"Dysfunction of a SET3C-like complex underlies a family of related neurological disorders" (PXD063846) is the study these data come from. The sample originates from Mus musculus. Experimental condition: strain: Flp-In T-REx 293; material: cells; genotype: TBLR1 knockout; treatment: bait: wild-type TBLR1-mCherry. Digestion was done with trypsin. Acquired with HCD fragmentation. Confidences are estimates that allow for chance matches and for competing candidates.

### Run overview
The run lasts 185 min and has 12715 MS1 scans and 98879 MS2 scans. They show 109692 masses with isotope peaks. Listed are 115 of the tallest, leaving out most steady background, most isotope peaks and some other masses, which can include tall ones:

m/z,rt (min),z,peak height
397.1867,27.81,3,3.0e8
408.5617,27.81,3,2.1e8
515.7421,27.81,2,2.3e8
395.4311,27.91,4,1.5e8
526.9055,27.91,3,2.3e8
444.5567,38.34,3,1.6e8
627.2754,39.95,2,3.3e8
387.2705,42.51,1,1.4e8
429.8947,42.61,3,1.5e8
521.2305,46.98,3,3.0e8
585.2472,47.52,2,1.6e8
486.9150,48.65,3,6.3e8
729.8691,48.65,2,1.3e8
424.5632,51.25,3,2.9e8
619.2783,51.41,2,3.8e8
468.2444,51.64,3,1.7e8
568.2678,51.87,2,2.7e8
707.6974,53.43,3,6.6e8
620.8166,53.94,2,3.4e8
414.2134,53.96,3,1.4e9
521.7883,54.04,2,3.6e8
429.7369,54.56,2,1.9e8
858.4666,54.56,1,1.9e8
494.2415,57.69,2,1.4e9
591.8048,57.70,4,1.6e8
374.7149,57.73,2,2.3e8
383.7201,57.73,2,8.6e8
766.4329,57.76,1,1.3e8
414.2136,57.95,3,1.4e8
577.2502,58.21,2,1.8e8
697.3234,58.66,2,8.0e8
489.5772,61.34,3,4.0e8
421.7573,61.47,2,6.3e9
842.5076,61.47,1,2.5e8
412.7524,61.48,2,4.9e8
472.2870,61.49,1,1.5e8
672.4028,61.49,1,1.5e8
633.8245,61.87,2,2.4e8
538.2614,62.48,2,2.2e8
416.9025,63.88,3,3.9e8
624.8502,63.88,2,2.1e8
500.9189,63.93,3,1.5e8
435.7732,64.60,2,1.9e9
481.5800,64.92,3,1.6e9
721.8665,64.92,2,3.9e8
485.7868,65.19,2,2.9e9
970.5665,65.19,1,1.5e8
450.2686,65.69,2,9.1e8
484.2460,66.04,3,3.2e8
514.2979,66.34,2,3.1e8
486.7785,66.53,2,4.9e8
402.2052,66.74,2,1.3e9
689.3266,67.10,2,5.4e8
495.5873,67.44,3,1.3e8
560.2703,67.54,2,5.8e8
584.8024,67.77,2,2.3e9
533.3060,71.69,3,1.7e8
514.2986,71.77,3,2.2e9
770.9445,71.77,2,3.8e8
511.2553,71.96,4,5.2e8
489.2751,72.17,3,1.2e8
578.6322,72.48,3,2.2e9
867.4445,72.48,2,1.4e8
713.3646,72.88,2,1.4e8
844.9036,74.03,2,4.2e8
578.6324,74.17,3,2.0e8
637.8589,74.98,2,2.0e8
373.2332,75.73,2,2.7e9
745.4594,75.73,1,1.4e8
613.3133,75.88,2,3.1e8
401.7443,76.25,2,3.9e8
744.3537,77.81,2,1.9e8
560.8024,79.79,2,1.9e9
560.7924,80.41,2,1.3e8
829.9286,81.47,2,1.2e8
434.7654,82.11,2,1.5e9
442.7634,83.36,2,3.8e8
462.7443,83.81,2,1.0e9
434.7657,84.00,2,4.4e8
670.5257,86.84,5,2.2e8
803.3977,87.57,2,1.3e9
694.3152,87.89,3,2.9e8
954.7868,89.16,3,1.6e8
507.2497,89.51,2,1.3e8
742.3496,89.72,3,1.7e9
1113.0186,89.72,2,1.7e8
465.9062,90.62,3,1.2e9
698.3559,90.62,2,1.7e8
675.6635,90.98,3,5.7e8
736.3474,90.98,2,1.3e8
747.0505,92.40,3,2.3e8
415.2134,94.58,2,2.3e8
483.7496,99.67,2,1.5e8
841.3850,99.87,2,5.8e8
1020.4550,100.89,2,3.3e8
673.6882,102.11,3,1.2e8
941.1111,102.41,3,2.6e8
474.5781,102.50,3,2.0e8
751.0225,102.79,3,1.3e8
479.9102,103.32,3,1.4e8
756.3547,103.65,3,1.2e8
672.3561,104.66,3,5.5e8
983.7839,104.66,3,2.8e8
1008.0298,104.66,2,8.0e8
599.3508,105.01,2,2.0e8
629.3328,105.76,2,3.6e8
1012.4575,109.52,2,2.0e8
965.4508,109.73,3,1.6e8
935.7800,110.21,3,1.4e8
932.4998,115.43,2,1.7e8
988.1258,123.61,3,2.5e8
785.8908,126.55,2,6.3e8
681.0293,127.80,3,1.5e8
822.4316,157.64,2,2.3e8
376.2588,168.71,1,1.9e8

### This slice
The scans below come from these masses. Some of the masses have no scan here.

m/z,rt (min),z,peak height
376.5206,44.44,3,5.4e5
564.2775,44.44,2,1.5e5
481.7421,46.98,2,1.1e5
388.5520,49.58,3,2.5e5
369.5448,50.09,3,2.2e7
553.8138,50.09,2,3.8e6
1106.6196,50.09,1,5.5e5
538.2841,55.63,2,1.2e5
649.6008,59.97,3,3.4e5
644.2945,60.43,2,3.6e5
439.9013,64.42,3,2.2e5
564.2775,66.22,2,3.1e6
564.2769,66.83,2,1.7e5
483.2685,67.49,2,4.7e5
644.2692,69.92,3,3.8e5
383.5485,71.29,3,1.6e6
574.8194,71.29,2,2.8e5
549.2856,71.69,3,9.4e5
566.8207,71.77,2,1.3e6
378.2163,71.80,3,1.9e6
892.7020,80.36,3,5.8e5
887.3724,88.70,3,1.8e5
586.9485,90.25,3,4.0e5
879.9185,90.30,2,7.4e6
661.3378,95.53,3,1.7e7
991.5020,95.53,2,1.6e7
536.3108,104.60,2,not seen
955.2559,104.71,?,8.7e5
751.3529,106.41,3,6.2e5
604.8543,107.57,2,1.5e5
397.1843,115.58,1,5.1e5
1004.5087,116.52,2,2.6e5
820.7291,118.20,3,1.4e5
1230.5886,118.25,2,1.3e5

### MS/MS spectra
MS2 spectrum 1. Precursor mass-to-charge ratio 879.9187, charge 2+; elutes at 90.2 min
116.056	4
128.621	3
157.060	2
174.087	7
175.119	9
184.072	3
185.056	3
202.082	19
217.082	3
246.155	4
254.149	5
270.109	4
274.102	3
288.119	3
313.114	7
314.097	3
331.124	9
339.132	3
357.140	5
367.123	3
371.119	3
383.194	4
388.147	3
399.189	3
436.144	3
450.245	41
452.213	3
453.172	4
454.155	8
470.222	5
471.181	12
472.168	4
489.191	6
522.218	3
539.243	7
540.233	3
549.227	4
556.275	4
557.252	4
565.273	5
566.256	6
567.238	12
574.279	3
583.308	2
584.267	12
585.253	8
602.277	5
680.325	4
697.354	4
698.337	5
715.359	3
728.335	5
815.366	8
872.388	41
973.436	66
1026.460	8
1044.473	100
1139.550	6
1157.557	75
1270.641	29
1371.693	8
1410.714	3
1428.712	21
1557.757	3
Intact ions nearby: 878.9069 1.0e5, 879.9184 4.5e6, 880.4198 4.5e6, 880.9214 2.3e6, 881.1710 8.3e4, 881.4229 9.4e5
Explained peaks: 175.119 -> y1 | 246.155 -> y2 | 450.245 -> y4 | 565.273 -> y5 | 728.335 -> y6 | 815.366 -> y7 | 872.388 -> y8 | 973.436 -> y9 | 1044.473 -> y10 | 1157.557 -> y11 | 1270.641 -> y12 | 1371.693 -> y13 | 1428.712 -> y14 | 1557.757 -> y15 | 202.082 -> b2 | 331.124 -> b3 | 388.147 -> b4 | 489.191 -> b5 | 602.277 -> b6 | 715.359 -> b7 | 1026.460 -> y10-18 | 1139.550 -> y11-18 | 184.072 -> b2-18 | 185.056 -> b2-17 | 313.114 -> b3-18 | 314.097 -> b3-17 | 371.119 -> b4-17 | 471.181 -> b5-18 | 472.168 -> b5-17 | 584.267 -> b6-18 | 585.253 -> b6-17 | 697.354 -> b7-18 | 698.337 -> b7-17 | 174.087 -> a2 | 574.279 -> a6 | 217.082 -> int(SE) | 270.109 -> int(EGT-18) | 274.102 -> int(SEG) | 288.119 -> int(EGT)
Possible peptides:
1) NSEGTLLATGSYDGFAR, 99%

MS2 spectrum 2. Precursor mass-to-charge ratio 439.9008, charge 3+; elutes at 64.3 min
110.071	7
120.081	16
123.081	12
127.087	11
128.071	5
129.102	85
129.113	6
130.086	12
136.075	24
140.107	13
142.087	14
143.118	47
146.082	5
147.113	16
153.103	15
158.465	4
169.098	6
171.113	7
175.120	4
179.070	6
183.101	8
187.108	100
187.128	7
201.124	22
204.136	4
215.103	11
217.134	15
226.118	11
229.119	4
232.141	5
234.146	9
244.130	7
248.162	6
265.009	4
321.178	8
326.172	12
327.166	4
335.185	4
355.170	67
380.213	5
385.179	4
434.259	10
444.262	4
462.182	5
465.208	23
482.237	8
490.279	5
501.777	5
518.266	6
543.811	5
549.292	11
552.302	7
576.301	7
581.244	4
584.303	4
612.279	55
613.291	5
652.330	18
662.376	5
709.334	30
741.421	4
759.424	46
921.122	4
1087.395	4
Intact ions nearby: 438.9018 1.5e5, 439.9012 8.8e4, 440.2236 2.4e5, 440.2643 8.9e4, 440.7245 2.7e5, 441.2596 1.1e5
Explained peaks: 147.113 -> y1 | 234.146 -> y2 | 321.178 -> y3 | 434.259 -> y4 | 549.292 -> y5 | 662.376 -> y6 | 759.424 -> y7 | 380.213 -> y7^2 | 444.262 -> y8^2 | 501.777 -> y9^2 | 552.302 -> y10^2 | 215.103 -> b2 | 129.102 -> y1-18 | 130.086 -> y1-17 | 741.421 -> y7-18 | 187.108 -> a2 | 326.172 -> int(PLD)
Possible peptides:
1) DVTDKPLDLSSK, 99%

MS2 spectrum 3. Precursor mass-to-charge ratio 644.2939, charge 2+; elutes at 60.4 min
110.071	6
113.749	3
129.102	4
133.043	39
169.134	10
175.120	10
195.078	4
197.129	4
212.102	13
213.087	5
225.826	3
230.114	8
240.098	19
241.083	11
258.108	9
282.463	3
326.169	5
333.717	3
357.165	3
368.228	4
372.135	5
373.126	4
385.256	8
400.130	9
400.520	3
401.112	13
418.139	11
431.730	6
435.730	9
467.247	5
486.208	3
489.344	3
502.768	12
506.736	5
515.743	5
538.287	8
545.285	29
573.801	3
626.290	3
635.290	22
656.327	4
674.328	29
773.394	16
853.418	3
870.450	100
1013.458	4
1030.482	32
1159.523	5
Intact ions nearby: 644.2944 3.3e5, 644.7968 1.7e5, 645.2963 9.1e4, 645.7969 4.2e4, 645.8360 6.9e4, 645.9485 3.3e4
Explained peaks: 175.120 -> y1 | 385.256 -> y3 | 545.285 -> y4 | 674.328 -> y5 | 773.394 -> y6 | 870.450 -> y7 | 435.730 -> y7^2 | 1030.482 -> y8 | 515.743 -> y8^2 | 1159.523 -> y9 | 258.108 -> b2 | 418.139 -> b3 | 368.228 -> y3-17 | 853.418 -> y7-17 | 1013.458 -> y8-17 | 506.736 -> y8-18^2 | 240.098 -> b2-18 | 241.083 -> b2-17 | 400.130 -> b3-18 | 401.112 -> b3-17 | 230.114 -> a2 | 635.290 -> parent-18^2 | 169.134 -> int(PV-28) | 197.129 -> int(PV) | 326.169 -> int(PVE) | 133.043 -> Imm-C(cam)
Possible peptides:
1) QEC[Carbamidomethyl]PVEC[Carbamidomethyl]PLR, 99%

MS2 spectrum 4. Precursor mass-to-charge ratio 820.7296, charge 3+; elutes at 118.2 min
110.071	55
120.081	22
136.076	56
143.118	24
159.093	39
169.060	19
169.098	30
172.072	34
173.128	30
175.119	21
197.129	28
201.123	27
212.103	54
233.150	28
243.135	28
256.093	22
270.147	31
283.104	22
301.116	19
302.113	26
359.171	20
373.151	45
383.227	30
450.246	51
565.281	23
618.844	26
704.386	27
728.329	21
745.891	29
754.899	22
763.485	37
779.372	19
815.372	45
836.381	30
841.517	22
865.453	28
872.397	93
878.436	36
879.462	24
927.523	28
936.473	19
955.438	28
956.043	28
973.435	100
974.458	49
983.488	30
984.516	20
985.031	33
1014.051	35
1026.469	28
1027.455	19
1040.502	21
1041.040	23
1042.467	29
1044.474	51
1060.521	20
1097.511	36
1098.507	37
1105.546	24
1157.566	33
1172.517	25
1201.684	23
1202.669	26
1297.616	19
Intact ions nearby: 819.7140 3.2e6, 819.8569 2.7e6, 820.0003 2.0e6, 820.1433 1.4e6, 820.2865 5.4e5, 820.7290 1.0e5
Compared with scan 1, the neutral mass is about 701.34 Da heavier. Recurring here: scan 1's y4, y5, y6, y7, y8, y9, y10 and y11.
Explained peaks: 175.119 -> y1 | 450.246 -> y4 | 565.281 -> y5 | 728.329 -> y6 | 815.372 -> y7 | 872.397 -> y8 | 973.435 -> y9 | 1044.474 -> y10 | 1157.566 -> y11 | 779.372 -> y15^2 | 201.123 -> b2 | 955.438 -> y9-18 | 1026.469 -> y10-18 | 1027.455 -> y10-17 | 270.147 -> b3-18 | 383.227 -> b4-18 | 1172.517 -> b11-18 | 173.128 -> a2 | 120.081 -> Imm-F | 136.076 -> Imm-Y | 159.093 -> Imm-W
Possible peptides:
1) VTSLDWNSEGTLLATGSYDGFAR, 99%

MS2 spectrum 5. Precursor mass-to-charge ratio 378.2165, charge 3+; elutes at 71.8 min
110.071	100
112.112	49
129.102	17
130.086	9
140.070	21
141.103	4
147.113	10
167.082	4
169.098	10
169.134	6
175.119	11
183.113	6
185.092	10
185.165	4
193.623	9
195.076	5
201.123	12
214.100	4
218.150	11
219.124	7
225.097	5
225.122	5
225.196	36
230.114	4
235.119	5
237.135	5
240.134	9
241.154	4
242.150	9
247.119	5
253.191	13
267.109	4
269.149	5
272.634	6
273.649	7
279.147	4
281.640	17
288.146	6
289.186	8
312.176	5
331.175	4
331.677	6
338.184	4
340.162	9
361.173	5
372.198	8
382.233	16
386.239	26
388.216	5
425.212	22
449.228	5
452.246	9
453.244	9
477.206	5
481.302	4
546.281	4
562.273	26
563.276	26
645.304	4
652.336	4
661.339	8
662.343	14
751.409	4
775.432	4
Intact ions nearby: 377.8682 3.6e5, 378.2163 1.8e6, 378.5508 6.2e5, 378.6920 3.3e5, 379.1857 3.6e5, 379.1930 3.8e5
Explained peaks: 147.113 -> y1 | 218.150 -> y2 | 289.186 -> y3 | 386.239 -> y4 | 193.623 -> y4^2 | 652.336 -> y6 | 751.409 -> y7 | 253.191 -> b2 | 382.233 -> b3 | 481.302 -> b4 | 129.102 -> y1-18 | 130.086 -> y1-17 | 201.123 -> y2-17 | 112.112 -> a1 | 225.196 -> a2 | 141.103 -> int(PA-28) | 169.098 -> int(PA) | 235.119 -> int(HP) | 240.134 -> int(PAA) | 267.109 -> int(EH) | 110.071 -> Imm-H
Possible peptides:
1) [Delta:H(2)C(2)]-LLEVEHPAAK, 85%
2) none of these, 15%

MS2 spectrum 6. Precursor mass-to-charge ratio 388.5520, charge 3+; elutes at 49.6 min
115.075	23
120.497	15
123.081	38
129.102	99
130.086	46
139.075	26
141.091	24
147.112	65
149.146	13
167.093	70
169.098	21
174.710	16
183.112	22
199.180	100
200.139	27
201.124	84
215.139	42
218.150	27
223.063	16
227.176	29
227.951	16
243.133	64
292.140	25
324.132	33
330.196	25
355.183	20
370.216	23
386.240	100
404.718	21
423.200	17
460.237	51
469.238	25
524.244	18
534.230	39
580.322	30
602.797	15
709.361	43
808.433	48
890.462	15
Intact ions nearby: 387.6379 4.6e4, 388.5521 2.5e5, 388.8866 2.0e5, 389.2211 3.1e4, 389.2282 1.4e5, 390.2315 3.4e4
Relative to scan 5, this peptide measures about 31.01 Da heavier. Recurring here: that scan's y1, y2 and y4.
Explained peaks: 147.112 -> y1 | 218.150 -> y2 | 386.240 -> y4 | 580.322 -> y5 | 709.361 -> y6 | 355.183 -> y6^2 | 808.433 -> y7 | 404.718 -> y7^2 | 469.238 -> y8^2 | 227.176 -> b2 | 129.102 -> y1-18 | 130.086 -> y1-17 | 200.139 -> y2-18 | 201.124 -> y2-17 | 460.237 -> y8-18^2 | 199.180 -> a2 | 169.098 -> int(PA) | 215.139 -> int(LE-28) | 243.133 -> int(LE) | 292.140 -> int(H[Carbamidomethyl]P) | 324.132 -> int(EH[Carbamidomethyl]) | 423.200 -> int(VEH[Carbamidomethyl])
Possible peptides:
1) LLEVEH[Carbamidomethyl]PAAK, 75%
2) none of these, 25%

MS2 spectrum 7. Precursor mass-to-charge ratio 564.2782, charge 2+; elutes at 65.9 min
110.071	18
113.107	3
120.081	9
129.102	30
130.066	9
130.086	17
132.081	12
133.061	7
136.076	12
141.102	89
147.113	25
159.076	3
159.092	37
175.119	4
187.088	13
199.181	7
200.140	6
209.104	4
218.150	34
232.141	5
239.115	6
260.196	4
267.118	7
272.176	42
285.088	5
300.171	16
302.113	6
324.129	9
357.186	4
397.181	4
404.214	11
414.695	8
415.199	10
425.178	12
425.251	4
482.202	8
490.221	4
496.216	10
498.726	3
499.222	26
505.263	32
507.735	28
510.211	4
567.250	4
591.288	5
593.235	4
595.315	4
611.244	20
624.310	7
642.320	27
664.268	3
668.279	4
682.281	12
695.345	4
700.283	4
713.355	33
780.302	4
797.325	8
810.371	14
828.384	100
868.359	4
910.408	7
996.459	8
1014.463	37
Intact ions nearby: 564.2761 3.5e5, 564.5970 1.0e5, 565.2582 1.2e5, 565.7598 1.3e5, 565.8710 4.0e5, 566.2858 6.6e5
Explained peaks: 147.113 -> y1 | 218.150 -> y2 | 404.214 -> y4 | 505.263 -> y5 | 642.320 -> y6 | 713.355 -> y7 | 357.186 -> y7^2 | 828.384 -> y8 | 414.695 -> y8^2 | 1014.463 -> y9 | 507.735 -> y9^2 | 300.171 -> b2 | 415.199 -> b3 | 910.408 -> b8 | 129.102 -> y1-18 | 130.086 -> y1-17 | 200.140 -> y2-18 | 624.310 -> y6-18 | 695.345 -> y7-18 | 810.371 -> y8-18 | 996.459 -> y9-18 | 498.726 -> y9-18^2 | 499.222 -> y9-17^2 | 272.176 -> a2 | 159.076 -> int(TG) | 209.104 -> int(AH) | 239.115 -> int(HT) | 302.113 -> int(WD) | 324.129 -> int(DAH) | 425.178 -> int(DAHT) | 510.211 -> int(WDAH) | 110.071 -> Imm-H | 159.092 -> Imm-W
Possible peptides:
1) IWDAHTGEAK, 99%

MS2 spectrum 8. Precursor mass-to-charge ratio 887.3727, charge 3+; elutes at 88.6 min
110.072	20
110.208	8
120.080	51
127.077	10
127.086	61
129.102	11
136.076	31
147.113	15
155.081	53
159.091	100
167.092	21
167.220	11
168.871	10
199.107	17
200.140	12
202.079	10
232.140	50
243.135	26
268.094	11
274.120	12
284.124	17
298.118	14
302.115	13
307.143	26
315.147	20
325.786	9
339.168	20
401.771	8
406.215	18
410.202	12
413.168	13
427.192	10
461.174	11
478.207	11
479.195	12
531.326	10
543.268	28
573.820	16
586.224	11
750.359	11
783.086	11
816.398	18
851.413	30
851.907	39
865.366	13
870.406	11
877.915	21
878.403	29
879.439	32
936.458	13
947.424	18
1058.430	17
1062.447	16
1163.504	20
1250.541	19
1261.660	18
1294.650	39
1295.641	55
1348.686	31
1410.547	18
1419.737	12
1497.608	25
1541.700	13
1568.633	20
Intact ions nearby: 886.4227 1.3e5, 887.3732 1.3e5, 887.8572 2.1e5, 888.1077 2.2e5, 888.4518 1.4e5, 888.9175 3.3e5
Explained peaks: 147.113 -> y1 | 307.143 -> y2 | 406.215 -> y3 | 543.268 -> y4 | 816.398 -> y6 | 947.424 -> y7 | 1062.447 -> y8 | 1568.633 -> y13 | 1163.504 -> b10 | 1250.541 -> b11 | 1410.547 -> b12 | 1497.608 -> b13 | 129.102 -> y1-18 | 110.072 -> Imm-H | 120.080 -> Imm-F | 159.091 -> Imm-W
Possible peptides:
1) VDWQSNNTFASC[Carbamidomethyl]STDMC[Carbamidomethyl]IHVC[Carbamidomethyl]K, 99%

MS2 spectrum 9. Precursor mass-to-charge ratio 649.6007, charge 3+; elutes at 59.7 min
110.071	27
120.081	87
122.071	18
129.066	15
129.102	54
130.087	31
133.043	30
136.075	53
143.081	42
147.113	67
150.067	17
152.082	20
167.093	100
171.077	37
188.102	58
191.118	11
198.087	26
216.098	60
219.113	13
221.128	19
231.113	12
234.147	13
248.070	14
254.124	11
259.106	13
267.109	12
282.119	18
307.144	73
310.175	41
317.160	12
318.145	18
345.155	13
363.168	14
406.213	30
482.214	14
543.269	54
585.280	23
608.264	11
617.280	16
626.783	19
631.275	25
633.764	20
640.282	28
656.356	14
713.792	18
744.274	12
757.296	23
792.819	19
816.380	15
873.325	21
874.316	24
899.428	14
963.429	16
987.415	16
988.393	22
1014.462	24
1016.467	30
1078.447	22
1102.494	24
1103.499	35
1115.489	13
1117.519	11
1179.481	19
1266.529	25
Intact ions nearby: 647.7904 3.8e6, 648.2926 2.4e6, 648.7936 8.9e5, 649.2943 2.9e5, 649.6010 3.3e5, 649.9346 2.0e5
Compared with scan 8, the neutral mass is about 713.32 Da lighter. Shared peaks include that scan's y1, y2, y3, y4 and y6.
Explained peaks: 147.113 -> y1 | 307.144 -> y2 | 406.213 -> y3 | 543.269 -> y4 | 656.356 -> y5 | 816.380 -> y6 | 963.429 -> y7 | 482.214 -> y7^2 | 1078.447 -> y8 | 1179.481 -> y9 | 1266.529 -> y10 | 633.764 -> y10^2 | 713.792 -> y11^2 | 757.296 -> y12^2 | 792.819 -> y13^2 | 216.098 -> b2 | 363.168 -> b3 | 129.102 -> y1-18 | 130.087 -> y1-17 | 899.428 -> y7-64 | 198.087 -> b2-18 | 345.155 -> b3-18 | 188.102 -> a2 | 191.118 -> int(FA-28) | 219.113 -> int(FA) | 248.070 -> int(SC[Carbamidomethyl]) | 110.071 -> Imm-H | 120.081 -> Imm-F | 133.043 -> Imm-C(cam)
Possible peptides:
1) NTFASC[Carbamidomethyl]STDM[Oxidation]C[Carbamidomethyl]IHVC[Carbamidomethyl]K, 99%

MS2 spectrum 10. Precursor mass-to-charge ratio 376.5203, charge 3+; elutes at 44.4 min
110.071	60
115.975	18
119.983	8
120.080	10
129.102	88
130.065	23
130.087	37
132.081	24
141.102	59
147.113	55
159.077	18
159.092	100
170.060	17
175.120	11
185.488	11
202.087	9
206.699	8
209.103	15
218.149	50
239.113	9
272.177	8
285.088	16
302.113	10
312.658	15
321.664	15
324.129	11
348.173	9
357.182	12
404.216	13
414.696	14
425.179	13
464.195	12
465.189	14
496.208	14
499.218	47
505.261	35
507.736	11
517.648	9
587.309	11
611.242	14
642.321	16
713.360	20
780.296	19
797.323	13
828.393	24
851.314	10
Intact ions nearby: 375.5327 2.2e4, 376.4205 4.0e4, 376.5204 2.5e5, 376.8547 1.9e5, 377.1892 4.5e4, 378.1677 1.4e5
The same neutral mass as scan 7, in a different charge state, but 21 min earlier. The peaks in common include that scan's y2, y4, y5, y6, y7, y7^2, y8^2 and y9^2.
Explained peaks: 147.113 -> y1 | 218.149 -> y2 | 404.216 -> y4 | 505.261 -> y5 | 642.321 -> y6 | 321.664 -> y6^2 | 713.360 -> y7 | 357.182 -> y7^2 | 414.696 -> y8^2 | 507.736 -> y9^2 | 129.102 -> y1-18 | 130.087 -> y1-17 | 312.658 -> y6-18^2 | 348.173 -> y7-18^2 | 499.218 -> y9-17^2 | 272.177 -> a2 | 159.077 -> int(TG) | 209.103 -> int(AH) | 239.113 -> int(HT) | 302.113 -> int(WD) | 324.129 -> int(DAH) | 425.179 -> int(DAHT) | 110.071 -> Imm-H | 159.092 -> Imm-W
Possible peptides:
1) IWDAHTGEAK, 99%

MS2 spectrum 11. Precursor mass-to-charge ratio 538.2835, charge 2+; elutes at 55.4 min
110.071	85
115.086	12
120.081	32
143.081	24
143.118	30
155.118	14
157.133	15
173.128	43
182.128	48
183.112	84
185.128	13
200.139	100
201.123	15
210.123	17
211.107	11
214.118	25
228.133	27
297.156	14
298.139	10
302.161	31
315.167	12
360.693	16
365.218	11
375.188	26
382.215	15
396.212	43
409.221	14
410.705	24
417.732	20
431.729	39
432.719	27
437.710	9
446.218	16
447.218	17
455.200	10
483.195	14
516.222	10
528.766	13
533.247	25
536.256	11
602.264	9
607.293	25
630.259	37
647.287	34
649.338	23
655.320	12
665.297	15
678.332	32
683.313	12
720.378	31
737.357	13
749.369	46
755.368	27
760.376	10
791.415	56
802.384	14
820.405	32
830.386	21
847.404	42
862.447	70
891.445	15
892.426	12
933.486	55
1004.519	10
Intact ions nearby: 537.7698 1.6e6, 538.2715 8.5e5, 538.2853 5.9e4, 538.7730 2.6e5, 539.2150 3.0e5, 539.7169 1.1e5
Explained peaks: 720.378 -> y7 | 360.693 -> y7^2 | 791.415 -> y8 | 396.212 -> y8^2 | 862.447 -> y9 | 431.729 -> y9^2 | 933.486 -> y10 | 1004.519 -> y11 | 143.081 -> b2 | 214.118 -> b3 | 755.368 -> b10-18 | 115.086 -> a2
Possible peptides:
1) AAAAAGTATSQR, 40%
2) AAAAAAAKMDGK, 20%
3) none of these, 40%
The evidence is split between these peptides.

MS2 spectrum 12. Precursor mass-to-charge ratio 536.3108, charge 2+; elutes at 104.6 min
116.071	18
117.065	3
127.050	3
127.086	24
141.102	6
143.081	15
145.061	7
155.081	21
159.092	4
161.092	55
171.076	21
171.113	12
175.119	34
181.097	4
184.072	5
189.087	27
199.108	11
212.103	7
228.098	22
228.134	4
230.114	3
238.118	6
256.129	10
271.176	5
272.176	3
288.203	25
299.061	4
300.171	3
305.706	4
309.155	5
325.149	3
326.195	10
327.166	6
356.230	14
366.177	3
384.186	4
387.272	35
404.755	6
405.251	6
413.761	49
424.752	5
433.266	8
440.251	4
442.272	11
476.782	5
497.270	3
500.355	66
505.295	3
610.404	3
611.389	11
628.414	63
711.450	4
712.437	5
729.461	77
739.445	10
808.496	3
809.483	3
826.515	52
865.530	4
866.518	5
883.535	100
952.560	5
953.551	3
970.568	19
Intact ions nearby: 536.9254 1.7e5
Explained peaks: 175.119 -> y1 | 288.203 -> y2 | 387.272 -> y3 | 500.355 -> y4 | 628.414 -> y5 | 729.461 -> y6 | 826.515 -> y7 | 413.761 -> y7^2 | 883.535 -> y8 | 442.272 -> y8^2 | 970.568 -> y9 | 189.087 -> b2 | 271.176 -> y2-17 | 611.389 -> y5-17 | 711.450 -> y6-18 | 712.437 -> y6-17 | 356.230 -> y6-18^2 | 808.496 -> y7-18 | 809.483 -> y7-17 | 404.755 -> y7-18^2 | 405.251 -> y7-17^2 | 865.530 -> y8-18 | 433.266 -> y8-18^2 | 952.560 -> y9-18 | 476.782 -> y9-18^2 | 171.076 -> b2-18 | 228.098 -> b3-18 | 325.149 -> b4-18 | 161.092 -> a2 | 117.065 -> int(SG-28) | 127.050 -> int(SG-18) | 127.086 -> int(GP-28) | 145.061 -> int(SG) | 155.081 -> int(GP) | 171.113 -> int(PT-28) | 181.097 -> int(PT-18) | 199.108 -> int(PT) | 212.103 -> int(TQ-18) | 230.114 -> int(TQ) | 238.118 -> int(GPT-18) | 256.129 -> int(GPT) | 309.155 -> int(PTQ-18) | 327.166 -> int(PTQ) | 384.186 -> int(GPTQ) | 440.251 -> int(PTQL)
Possible peptides:
1) TSGPTQLVLR, 99%

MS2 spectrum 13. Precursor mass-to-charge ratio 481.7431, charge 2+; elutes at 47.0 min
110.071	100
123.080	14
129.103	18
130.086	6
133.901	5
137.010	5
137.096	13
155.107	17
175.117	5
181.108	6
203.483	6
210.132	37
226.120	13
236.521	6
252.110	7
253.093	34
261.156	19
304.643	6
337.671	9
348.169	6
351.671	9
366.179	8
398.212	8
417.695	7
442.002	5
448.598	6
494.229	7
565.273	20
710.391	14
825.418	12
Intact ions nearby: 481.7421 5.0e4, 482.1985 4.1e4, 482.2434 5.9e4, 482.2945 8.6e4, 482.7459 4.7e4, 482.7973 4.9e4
Explained peaks: 261.156 -> y2 | 398.212 -> y3 | 710.391 -> y6 | 825.418 -> y7 | 253.093 -> b2 | 366.179 -> b3 | 494.229 -> b4 | 565.273 -> b5 | 351.671 -> b6^2 | 129.103 -> y1-18 | 130.086 -> y1-17 | 348.169 -> b3-18 | 252.110 -> int(HN) | 110.071 -> Imm-H
Possible peptides:
1) HDLQAHNK, 99%

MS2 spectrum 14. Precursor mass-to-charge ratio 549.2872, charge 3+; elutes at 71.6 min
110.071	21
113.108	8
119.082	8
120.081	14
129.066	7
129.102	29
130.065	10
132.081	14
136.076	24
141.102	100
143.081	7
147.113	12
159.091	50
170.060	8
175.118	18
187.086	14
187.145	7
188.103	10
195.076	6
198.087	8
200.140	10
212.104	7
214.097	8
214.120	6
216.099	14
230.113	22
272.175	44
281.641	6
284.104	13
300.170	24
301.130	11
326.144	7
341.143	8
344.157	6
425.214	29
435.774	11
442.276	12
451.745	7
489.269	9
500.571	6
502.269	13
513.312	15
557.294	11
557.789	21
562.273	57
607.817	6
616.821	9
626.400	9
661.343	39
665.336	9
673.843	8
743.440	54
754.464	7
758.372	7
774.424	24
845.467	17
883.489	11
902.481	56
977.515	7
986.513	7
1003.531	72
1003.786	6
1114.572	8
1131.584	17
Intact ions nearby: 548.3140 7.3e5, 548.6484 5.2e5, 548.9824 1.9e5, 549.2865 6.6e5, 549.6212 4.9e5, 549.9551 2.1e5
Explained peaks: 175.118 -> y1 | 425.214 -> y3 | 562.273 -> y4 | 281.641 -> y4^2 | 661.343 -> y5 | 774.424 -> y6 | 845.467 -> y7 | 902.481 -> y8 | 451.745 -> y8^2 | 1003.531 -> y9 | 502.269 -> y9^2 | 1131.584 -> y10 | 616.821 -> y11^2 | 673.843 -> y12^2 | 300.170 -> b2 | 986.513 -> y9-17 | 1114.572 -> y10-17 | 557.294 -> y10-18^2 | 557.789 -> y10-17^2 | 607.817 -> y11-18^2 | 665.336 -> y12-17^2 | 758.372 -> y13-17^2 | 272.175 -> a2 | 129.066 -> int(GA) | 188.103 -> int(NT-28) | 198.087 -> int(NT-18) | 212.104 -> int(TQ-18) | 216.099 -> int(NT) | 230.113 -> int(TQ) | 301.130 -> int(WN) | 326.144 -> int(NTQ-18) | 344.157 -> int(NTQ) | 110.071 -> Imm-H | 136.076 -> Imm-Y | 159.091 -> Imm-W
Possible peptides:
1) IWNTQTGALVHSYR, 99%

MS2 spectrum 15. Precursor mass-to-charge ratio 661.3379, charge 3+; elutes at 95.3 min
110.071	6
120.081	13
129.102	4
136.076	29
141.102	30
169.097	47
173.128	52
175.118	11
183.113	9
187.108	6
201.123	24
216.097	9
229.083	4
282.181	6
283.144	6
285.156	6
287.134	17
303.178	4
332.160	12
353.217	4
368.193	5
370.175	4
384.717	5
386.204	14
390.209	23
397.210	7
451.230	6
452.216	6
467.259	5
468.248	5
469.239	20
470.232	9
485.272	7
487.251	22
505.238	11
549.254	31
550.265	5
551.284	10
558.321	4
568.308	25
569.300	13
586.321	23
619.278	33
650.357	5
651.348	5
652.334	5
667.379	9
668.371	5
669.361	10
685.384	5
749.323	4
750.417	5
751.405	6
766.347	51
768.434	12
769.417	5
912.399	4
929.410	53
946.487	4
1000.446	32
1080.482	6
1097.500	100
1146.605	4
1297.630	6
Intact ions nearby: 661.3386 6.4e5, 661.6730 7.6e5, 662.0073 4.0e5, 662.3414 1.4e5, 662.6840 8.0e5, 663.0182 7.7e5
Explained peaks: 175.118 -> y1 | 303.178 -> y2 | 390.209 -> y3 | 505.238 -> y4 | 619.278 -> y5 | 766.347 -> y6 | 929.410 -> y7 | 1000.446 -> y8 | 1097.500 -> y9 | 549.254 -> y9^2 | 201.123 -> b2 | 487.251 -> b5 | 586.321 -> b6 | 685.384 -> b7 | 749.323 -> y6-17 | 1080.482 -> y9-17 | 183.113 -> b2-18 | 469.239 -> b5-18 | 568.308 -> b6-18 | 667.379 -> b7-18 | 173.128 -> a2 | 558.321 -> a6 | 141.102 -> int(PA-28) | 169.097 -> int(PA) | 216.097 -> int(TN) | 285.156 -> int(NAV) | 287.134 -> int(TNA) | 332.160 -> int(PAY) | 386.204 -> int(VTNA) | 120.081 -> Imm-F | 136.076 -> Imm-Y
Possible peptides:
1) TVTNAVVTVPAYFNDSQR, 99%

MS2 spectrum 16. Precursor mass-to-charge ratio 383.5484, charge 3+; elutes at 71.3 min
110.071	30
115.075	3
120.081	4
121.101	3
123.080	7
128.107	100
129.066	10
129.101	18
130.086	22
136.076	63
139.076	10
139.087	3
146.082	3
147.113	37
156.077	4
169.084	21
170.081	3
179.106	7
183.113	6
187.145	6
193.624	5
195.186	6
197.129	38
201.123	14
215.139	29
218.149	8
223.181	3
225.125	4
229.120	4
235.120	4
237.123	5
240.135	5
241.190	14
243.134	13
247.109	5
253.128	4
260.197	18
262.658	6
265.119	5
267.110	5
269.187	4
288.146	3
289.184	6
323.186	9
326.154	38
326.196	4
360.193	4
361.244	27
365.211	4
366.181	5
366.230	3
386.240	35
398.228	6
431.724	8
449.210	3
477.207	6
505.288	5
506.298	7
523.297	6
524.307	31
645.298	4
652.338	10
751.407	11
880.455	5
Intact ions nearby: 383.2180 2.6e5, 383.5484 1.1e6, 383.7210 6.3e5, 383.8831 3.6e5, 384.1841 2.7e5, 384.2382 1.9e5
Compared with scan 5, the neutral mass is about 16.00 Da heavier. Recurring here: that scan's y1, y2, y3, y4, y4^2, y6 and y7. Shifted by that mass: that scan's b2 to 269.187, b3 to 398.228.
Explained peaks: 147.113 -> y1 | 218.149 -> y2 | 289.184 -> y3 | 386.240 -> y4 | 193.624 -> y4^2 | 523.297 -> y5 | 652.338 -> y6 | 751.407 -> y7 | 880.455 -> y8 | 269.187 -> b2 | 398.228 -> b3 | 129.101 -> y1-18 | 130.086 -> y1-17 | 201.123 -> y2-17 | 431.724 -> y8-18^2 | 128.107 -> a1 | 241.190 -> a2 | 215.139 -> int(LE-28) | 225.125 -> int(LE-18) | 229.120 -> int(EV) | 235.120 -> int(HP) | 240.135 -> int(PAA) | 243.134 -> int(LE) | 267.110 -> int(EH) | 110.071 -> Imm-H
Possible peptides:
1) [Acetyl]-LLEVEHPAAK, 85%
2) none of these, 15%

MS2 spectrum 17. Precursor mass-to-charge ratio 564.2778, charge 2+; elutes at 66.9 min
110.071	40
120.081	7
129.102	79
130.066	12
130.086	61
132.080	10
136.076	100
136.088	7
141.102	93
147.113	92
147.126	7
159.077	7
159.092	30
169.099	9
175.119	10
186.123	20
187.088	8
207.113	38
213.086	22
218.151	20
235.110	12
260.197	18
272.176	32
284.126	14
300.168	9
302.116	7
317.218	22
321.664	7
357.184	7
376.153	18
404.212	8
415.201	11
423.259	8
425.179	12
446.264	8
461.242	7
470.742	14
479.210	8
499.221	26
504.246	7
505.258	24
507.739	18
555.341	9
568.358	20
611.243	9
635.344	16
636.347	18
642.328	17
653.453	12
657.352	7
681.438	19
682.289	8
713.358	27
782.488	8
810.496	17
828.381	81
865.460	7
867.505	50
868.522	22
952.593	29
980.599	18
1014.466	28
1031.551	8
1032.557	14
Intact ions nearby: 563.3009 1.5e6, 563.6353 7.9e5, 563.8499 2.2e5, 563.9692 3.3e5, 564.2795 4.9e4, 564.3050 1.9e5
The same precursor as scan 7. The peaks in common include scan 7's y4, y5, y6, y7, y7^2, y8, y9 and y9^2.
Explained peaks: 147.113 -> y1 | 218.151 -> y2 | 404.212 -> y4 | 505.258 -> y5 | 642.328 -> y6 | 321.664 -> y6^2 | 713.358 -> y7 | 357.184 -> y7^2 | 828.381 -> y8 | 1014.466 -> y9 | 507.739 -> y9^2 | 300.168 -> b2 | 415.201 -> b3 | 129.102 -> y1-18 | 130.086 -> y1-17 | 499.221 -> y9-17^2 | 272.176 -> a2 | 425.179 -> int(DAHT) | 110.071 -> Imm-H | 159.092 -> Imm-W
Possible peptides:
1) IWDAHTGEAK, 99%

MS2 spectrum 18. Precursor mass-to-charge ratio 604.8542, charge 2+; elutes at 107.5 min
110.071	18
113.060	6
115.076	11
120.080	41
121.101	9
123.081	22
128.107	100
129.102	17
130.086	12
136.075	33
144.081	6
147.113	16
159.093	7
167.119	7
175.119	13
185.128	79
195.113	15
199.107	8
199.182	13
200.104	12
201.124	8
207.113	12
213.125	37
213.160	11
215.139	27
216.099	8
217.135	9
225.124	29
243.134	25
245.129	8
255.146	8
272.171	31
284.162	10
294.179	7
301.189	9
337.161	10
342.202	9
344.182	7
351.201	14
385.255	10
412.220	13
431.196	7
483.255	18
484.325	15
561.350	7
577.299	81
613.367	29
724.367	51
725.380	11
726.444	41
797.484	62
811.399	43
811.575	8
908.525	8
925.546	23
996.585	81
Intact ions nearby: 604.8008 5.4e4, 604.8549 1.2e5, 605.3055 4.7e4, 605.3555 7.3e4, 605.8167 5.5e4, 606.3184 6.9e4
Explained peaks: 175.119 -> y1 | 272.171 -> y2 | 385.255 -> y3 | 484.325 -> y4 | 613.367 -> y5 | 726.444 -> y6 | 797.484 -> y7 | 925.546 -> y8 | 996.585 -> y9 | 213.125 -> b2 | 284.162 -> b3 | 412.220 -> b4 | 483.255 -> b5 | 725.380 -> b7 | 255.146 -> y2-17 | 908.525 -> y8-17 | 195.113 -> b2-18 | 185.128 -> a2 | 200.104 -> int(AQ) | 213.160 -> int(VI) | 215.139 -> int(LE-28) | 225.124 -> int(LE-18) | 243.134 -> int(LE) | 342.202 -> int(LEV)
Possible peptides:
1) [Acetyl]-AVAQALEVIPR, 85%
2) none of these, 15%

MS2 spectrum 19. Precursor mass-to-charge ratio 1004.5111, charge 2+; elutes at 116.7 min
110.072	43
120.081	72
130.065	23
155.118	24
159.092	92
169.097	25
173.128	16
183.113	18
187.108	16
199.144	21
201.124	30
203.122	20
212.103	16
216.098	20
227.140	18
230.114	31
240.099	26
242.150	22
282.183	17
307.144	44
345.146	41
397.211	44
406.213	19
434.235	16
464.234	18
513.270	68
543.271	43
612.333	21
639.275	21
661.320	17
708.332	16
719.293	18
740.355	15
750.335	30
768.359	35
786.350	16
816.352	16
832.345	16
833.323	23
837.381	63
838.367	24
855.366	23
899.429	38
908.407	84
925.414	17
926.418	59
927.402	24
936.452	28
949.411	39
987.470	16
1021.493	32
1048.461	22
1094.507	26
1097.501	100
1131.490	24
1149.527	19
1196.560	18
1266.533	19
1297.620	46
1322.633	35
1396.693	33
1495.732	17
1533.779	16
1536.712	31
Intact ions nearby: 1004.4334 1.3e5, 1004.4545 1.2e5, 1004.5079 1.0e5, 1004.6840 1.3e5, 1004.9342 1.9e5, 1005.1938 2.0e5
Explained peaks: no ion series assigned
Possible peptides: unidentified

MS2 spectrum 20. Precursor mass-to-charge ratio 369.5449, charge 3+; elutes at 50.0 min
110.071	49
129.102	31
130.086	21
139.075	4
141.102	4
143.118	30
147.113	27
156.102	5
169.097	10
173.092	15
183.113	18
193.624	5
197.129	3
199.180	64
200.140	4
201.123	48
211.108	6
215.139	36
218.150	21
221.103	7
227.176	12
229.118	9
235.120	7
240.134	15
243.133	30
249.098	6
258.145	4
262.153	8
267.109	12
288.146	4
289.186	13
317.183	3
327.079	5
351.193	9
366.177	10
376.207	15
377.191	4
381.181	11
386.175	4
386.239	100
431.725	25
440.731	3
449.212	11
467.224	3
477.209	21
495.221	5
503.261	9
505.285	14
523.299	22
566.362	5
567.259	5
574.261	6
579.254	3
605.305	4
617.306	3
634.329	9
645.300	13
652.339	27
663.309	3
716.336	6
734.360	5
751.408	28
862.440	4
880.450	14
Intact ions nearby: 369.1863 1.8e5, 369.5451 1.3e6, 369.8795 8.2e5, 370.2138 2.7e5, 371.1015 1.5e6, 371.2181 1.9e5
Relative to scan 5, this peptide measures about 26.01 Da lighter. The peaks in common include that scan's y1, y2, y3, y4, y4^2, y6 and y7. Moved by the same mass: scan 5's b2 to 227.176.
Explained peaks: 147.113 -> y1 | 218.150 -> y2 | 289.186 -> y3 | 386.239 -> y4 | 193.624 -> y4^2 | 523.299 -> y5 | 262.153 -> y5^2 | 652.339 -> y6 | 751.408 -> y7 | 376.207 -> y7^2 | 880.450 -> y8 | 440.731 -> y8^2 | 227.176 -> b2 | 129.102 -> y1-18 | 130.086 -> y1-17 | 200.140 -> y2-18 | 201.123 -> y2-17 | 634.329 -> y6-18 | 862.440 -> y8-18 | 431.725 -> y8-18^2 | 199.180 -> a2 | 141.102 -> int(PA-28) | 169.097 -> int(PA) | 211.108 -> int(EV-18) | 215.139 -> int(LE-28) | 229.118 -> int(EV) | 235.120 -> int(HP) | 240.134 -> int(PAA) | 243.133 -> int(LE) | 249.098 -> int(EH-18) | 267.109 -> int(EH) | 366.177 -> int(VEH) | 377.191 -> int(HPAA) | 495.221 -> int(EVEH) | 110.071 -> Imm-H
Possible peptides:
1) LLEVEHPAAK, 99%

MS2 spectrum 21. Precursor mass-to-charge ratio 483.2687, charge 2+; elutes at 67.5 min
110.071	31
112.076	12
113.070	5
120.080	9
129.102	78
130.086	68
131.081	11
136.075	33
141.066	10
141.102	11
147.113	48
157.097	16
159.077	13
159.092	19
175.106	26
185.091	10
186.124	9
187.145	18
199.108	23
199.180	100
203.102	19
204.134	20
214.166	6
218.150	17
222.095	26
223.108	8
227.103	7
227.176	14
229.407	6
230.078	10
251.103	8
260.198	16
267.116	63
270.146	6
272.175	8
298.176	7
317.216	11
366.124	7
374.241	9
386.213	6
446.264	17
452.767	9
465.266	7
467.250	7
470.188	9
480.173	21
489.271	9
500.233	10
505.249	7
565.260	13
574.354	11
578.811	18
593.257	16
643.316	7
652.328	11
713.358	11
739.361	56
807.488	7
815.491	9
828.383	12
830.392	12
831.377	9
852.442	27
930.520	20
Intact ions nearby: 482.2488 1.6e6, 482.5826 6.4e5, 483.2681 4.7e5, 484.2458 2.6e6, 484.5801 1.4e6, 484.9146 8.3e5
Explained peaks: 147.113 -> y1 | 260.198 -> y2 | 374.241 -> y3 | 489.271 -> y4 | 652.328 -> y5 | 739.361 -> y6 | 852.442 -> y7 | 227.176 -> b2 | 129.102 -> y1-18 | 130.086 -> y1-17 | 199.180 -> a2 | 480.173 -> int(SYDN) | 136.075 -> Imm-Y
Possible peptides:
1) ILSYDNIK, 99%

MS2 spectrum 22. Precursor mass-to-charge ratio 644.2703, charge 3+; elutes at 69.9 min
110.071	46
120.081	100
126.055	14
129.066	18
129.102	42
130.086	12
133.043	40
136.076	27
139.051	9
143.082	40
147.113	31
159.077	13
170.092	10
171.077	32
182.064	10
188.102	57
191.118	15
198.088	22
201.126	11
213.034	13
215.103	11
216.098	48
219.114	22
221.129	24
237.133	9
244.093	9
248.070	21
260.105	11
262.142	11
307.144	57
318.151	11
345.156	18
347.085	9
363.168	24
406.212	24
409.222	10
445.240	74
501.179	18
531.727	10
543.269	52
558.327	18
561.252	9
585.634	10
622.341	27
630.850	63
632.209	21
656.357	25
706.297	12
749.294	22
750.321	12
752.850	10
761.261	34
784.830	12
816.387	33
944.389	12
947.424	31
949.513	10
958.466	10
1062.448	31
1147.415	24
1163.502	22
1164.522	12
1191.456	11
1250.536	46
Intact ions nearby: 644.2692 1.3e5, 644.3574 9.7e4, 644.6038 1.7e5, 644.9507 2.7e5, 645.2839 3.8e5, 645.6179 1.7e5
Compared with scan 9, the neutral mass is about 15.99 Da lighter. The peaks in common include scan 9's b2, b3, y1, y2, y3, y4, y5 and y6. Moved by the same mass, divided by the ion's charge: scan 9's y7 to 947.424, y8 to 1062.448, y9 to 1163.502, y10 to 1250.536, y12^2 to 749.294.
Explained peaks: 147.113 -> y1 | 307.144 -> y2 | 406.212 -> y3 | 543.269 -> y4 | 656.357 -> y5 | 816.387 -> y6 | 947.424 -> y7 | 1062.448 -> y8 | 531.727 -> y8^2 | 1163.502 -> y9 | 1250.536 -> y10 | 749.294 -> y12^2 | 784.830 -> y13^2 | 216.098 -> b2 | 363.168 -> b3 | 129.102 -> y1-18 | 130.086 -> y1-17 | 198.088 -> b2-18 | 345.156 -> b3-18 | 188.102 -> a2 | 159.077 -> int(AS) | 191.118 -> int(FA-28) | 219.114 -> int(FA) | 237.133 -> int(HV) | 248.070 -> int(SC[Carbamidomethyl]) | 260.105 -> int(VC[Carbamidomethyl]) | 110.071 -> Imm-H | 120.081 -> Imm-F | 133.043 -> Imm-C(cam)
Possible peptides:
1) NTFASC[Carbamidomethyl]STDMC[Carbamidomethyl]IHVC[Carbamidomethyl]K, 99%

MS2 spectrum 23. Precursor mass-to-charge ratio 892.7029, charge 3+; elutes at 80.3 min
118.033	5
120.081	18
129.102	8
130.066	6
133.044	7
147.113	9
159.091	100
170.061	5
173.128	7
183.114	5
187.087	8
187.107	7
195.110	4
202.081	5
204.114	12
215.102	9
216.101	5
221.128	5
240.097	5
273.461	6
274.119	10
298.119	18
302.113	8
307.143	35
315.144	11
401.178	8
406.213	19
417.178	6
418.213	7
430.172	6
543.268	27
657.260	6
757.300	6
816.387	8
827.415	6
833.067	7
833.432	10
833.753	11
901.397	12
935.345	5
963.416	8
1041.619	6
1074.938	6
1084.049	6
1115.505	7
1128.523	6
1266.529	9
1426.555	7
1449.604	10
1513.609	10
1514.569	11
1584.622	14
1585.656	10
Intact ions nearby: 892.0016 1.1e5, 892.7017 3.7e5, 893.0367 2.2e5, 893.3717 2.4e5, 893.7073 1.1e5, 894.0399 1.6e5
Relative to scan 8, the neutral mass is about 15.99 Da heavier. Recurring here: that scan's y1, y2, y3, y4 and y6. Shifted by that mass: scan 8's y7 to 963.416, y13 to 1584.622.
Explained peaks: 147.113 -> y1 | 307.143 -> y2 | 406.213 -> y3 | 543.268 -> y4 | 816.387 -> y6 | 963.416 -> y7 | 1266.529 -> y10 | 1426.555 -> y11 | 1513.609 -> y12 | 757.300 -> y12^2 | 1584.622 -> y13 | 215.102 -> b2 | 401.178 -> b3 | 129.102 -> y1-18 | 187.107 -> a2 | 202.081 -> int(SN) | 274.119 -> int(DW-28) | 302.113 -> int(DW) | 315.144 -> int(WQ) | 430.172 -> int(DWQ) | 120.081 -> Imm-F | 133.044 -> Imm-C(cam) | 159.091 -> Imm-W
Possible peptides:
1) VDWQSNNTFASC[Carbamidomethyl]STDM[Oxidation]C[Carbamidomethyl]IHVC[Carbamidomethyl]K, 99%

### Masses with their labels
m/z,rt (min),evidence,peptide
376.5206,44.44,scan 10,IWDAHTGEAK
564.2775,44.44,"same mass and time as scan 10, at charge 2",IWDAHTGEAK
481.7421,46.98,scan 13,HDLQAHNK
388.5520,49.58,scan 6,LLEVEH[Carbamidomethyl]PAAK (uncertain)
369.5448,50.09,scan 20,LLEVEHPAAK
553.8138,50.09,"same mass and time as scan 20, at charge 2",LLEVEHPAAK
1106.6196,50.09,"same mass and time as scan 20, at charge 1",LLEVEHPAAK
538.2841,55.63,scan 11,AAAAAGTATSQR (only a guess)
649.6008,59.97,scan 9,NTFASC[Carbamidomethyl]STDM[Oxidation]C[Carbamidomethyl]IHVC[Carbamidomethyl]K
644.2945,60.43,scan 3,QEC[Carbamidomethyl]PVEC[Carbamidomethyl]PLR
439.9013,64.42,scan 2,DVTDKPLDLSSK
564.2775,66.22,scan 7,IWDAHTGEAK
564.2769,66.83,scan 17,IWDAHTGEAK
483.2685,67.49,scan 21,ILSYDNIK
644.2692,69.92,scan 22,NTFASC[Carbamidomethyl]STDMC[Carbamidomethyl]IHVC[Carbamidomethyl]K
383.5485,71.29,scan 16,[Acetyl]-LLEVEHPAAK
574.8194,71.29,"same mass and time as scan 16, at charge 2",[Acetyl]-LLEVEHPAAK
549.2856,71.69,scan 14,IWNTQTGALVHSYR
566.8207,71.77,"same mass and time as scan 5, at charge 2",[Delta:H(2)C(2)]-LLEVEHPAAK
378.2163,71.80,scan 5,[Delta:H(2)C(2)]-LLEVEHPAAK
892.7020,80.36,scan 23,VDWQSNNTFASC[Carbamidomethyl]STDM[Oxidation]C[Carbamidomethyl]IHVC[Carbamidomethyl]K
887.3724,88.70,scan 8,VDWQSNNTFASC[Carbamidomethyl]STDMC[Carbamidomethyl]IHVC[Carbamidomethyl]K
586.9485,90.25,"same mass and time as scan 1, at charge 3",NSEGTLLATGSYDGFAR
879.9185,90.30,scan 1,NSEGTLLATGSYDGFAR
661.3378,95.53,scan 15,TVTNAVVTVPAYFNDSQR
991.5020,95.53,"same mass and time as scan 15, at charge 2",TVTNAVVTVPAYFNDSQR
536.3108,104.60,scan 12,TSGPTQLVLR
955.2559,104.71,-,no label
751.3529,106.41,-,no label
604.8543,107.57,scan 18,[Acetyl]-AVAQALEVIPR
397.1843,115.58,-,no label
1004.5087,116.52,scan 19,no label
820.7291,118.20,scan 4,VTSLDWNSEGTLLATGSYDGFAR
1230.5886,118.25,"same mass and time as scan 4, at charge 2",VTSLDWNSEGTLLATGSYDGFAR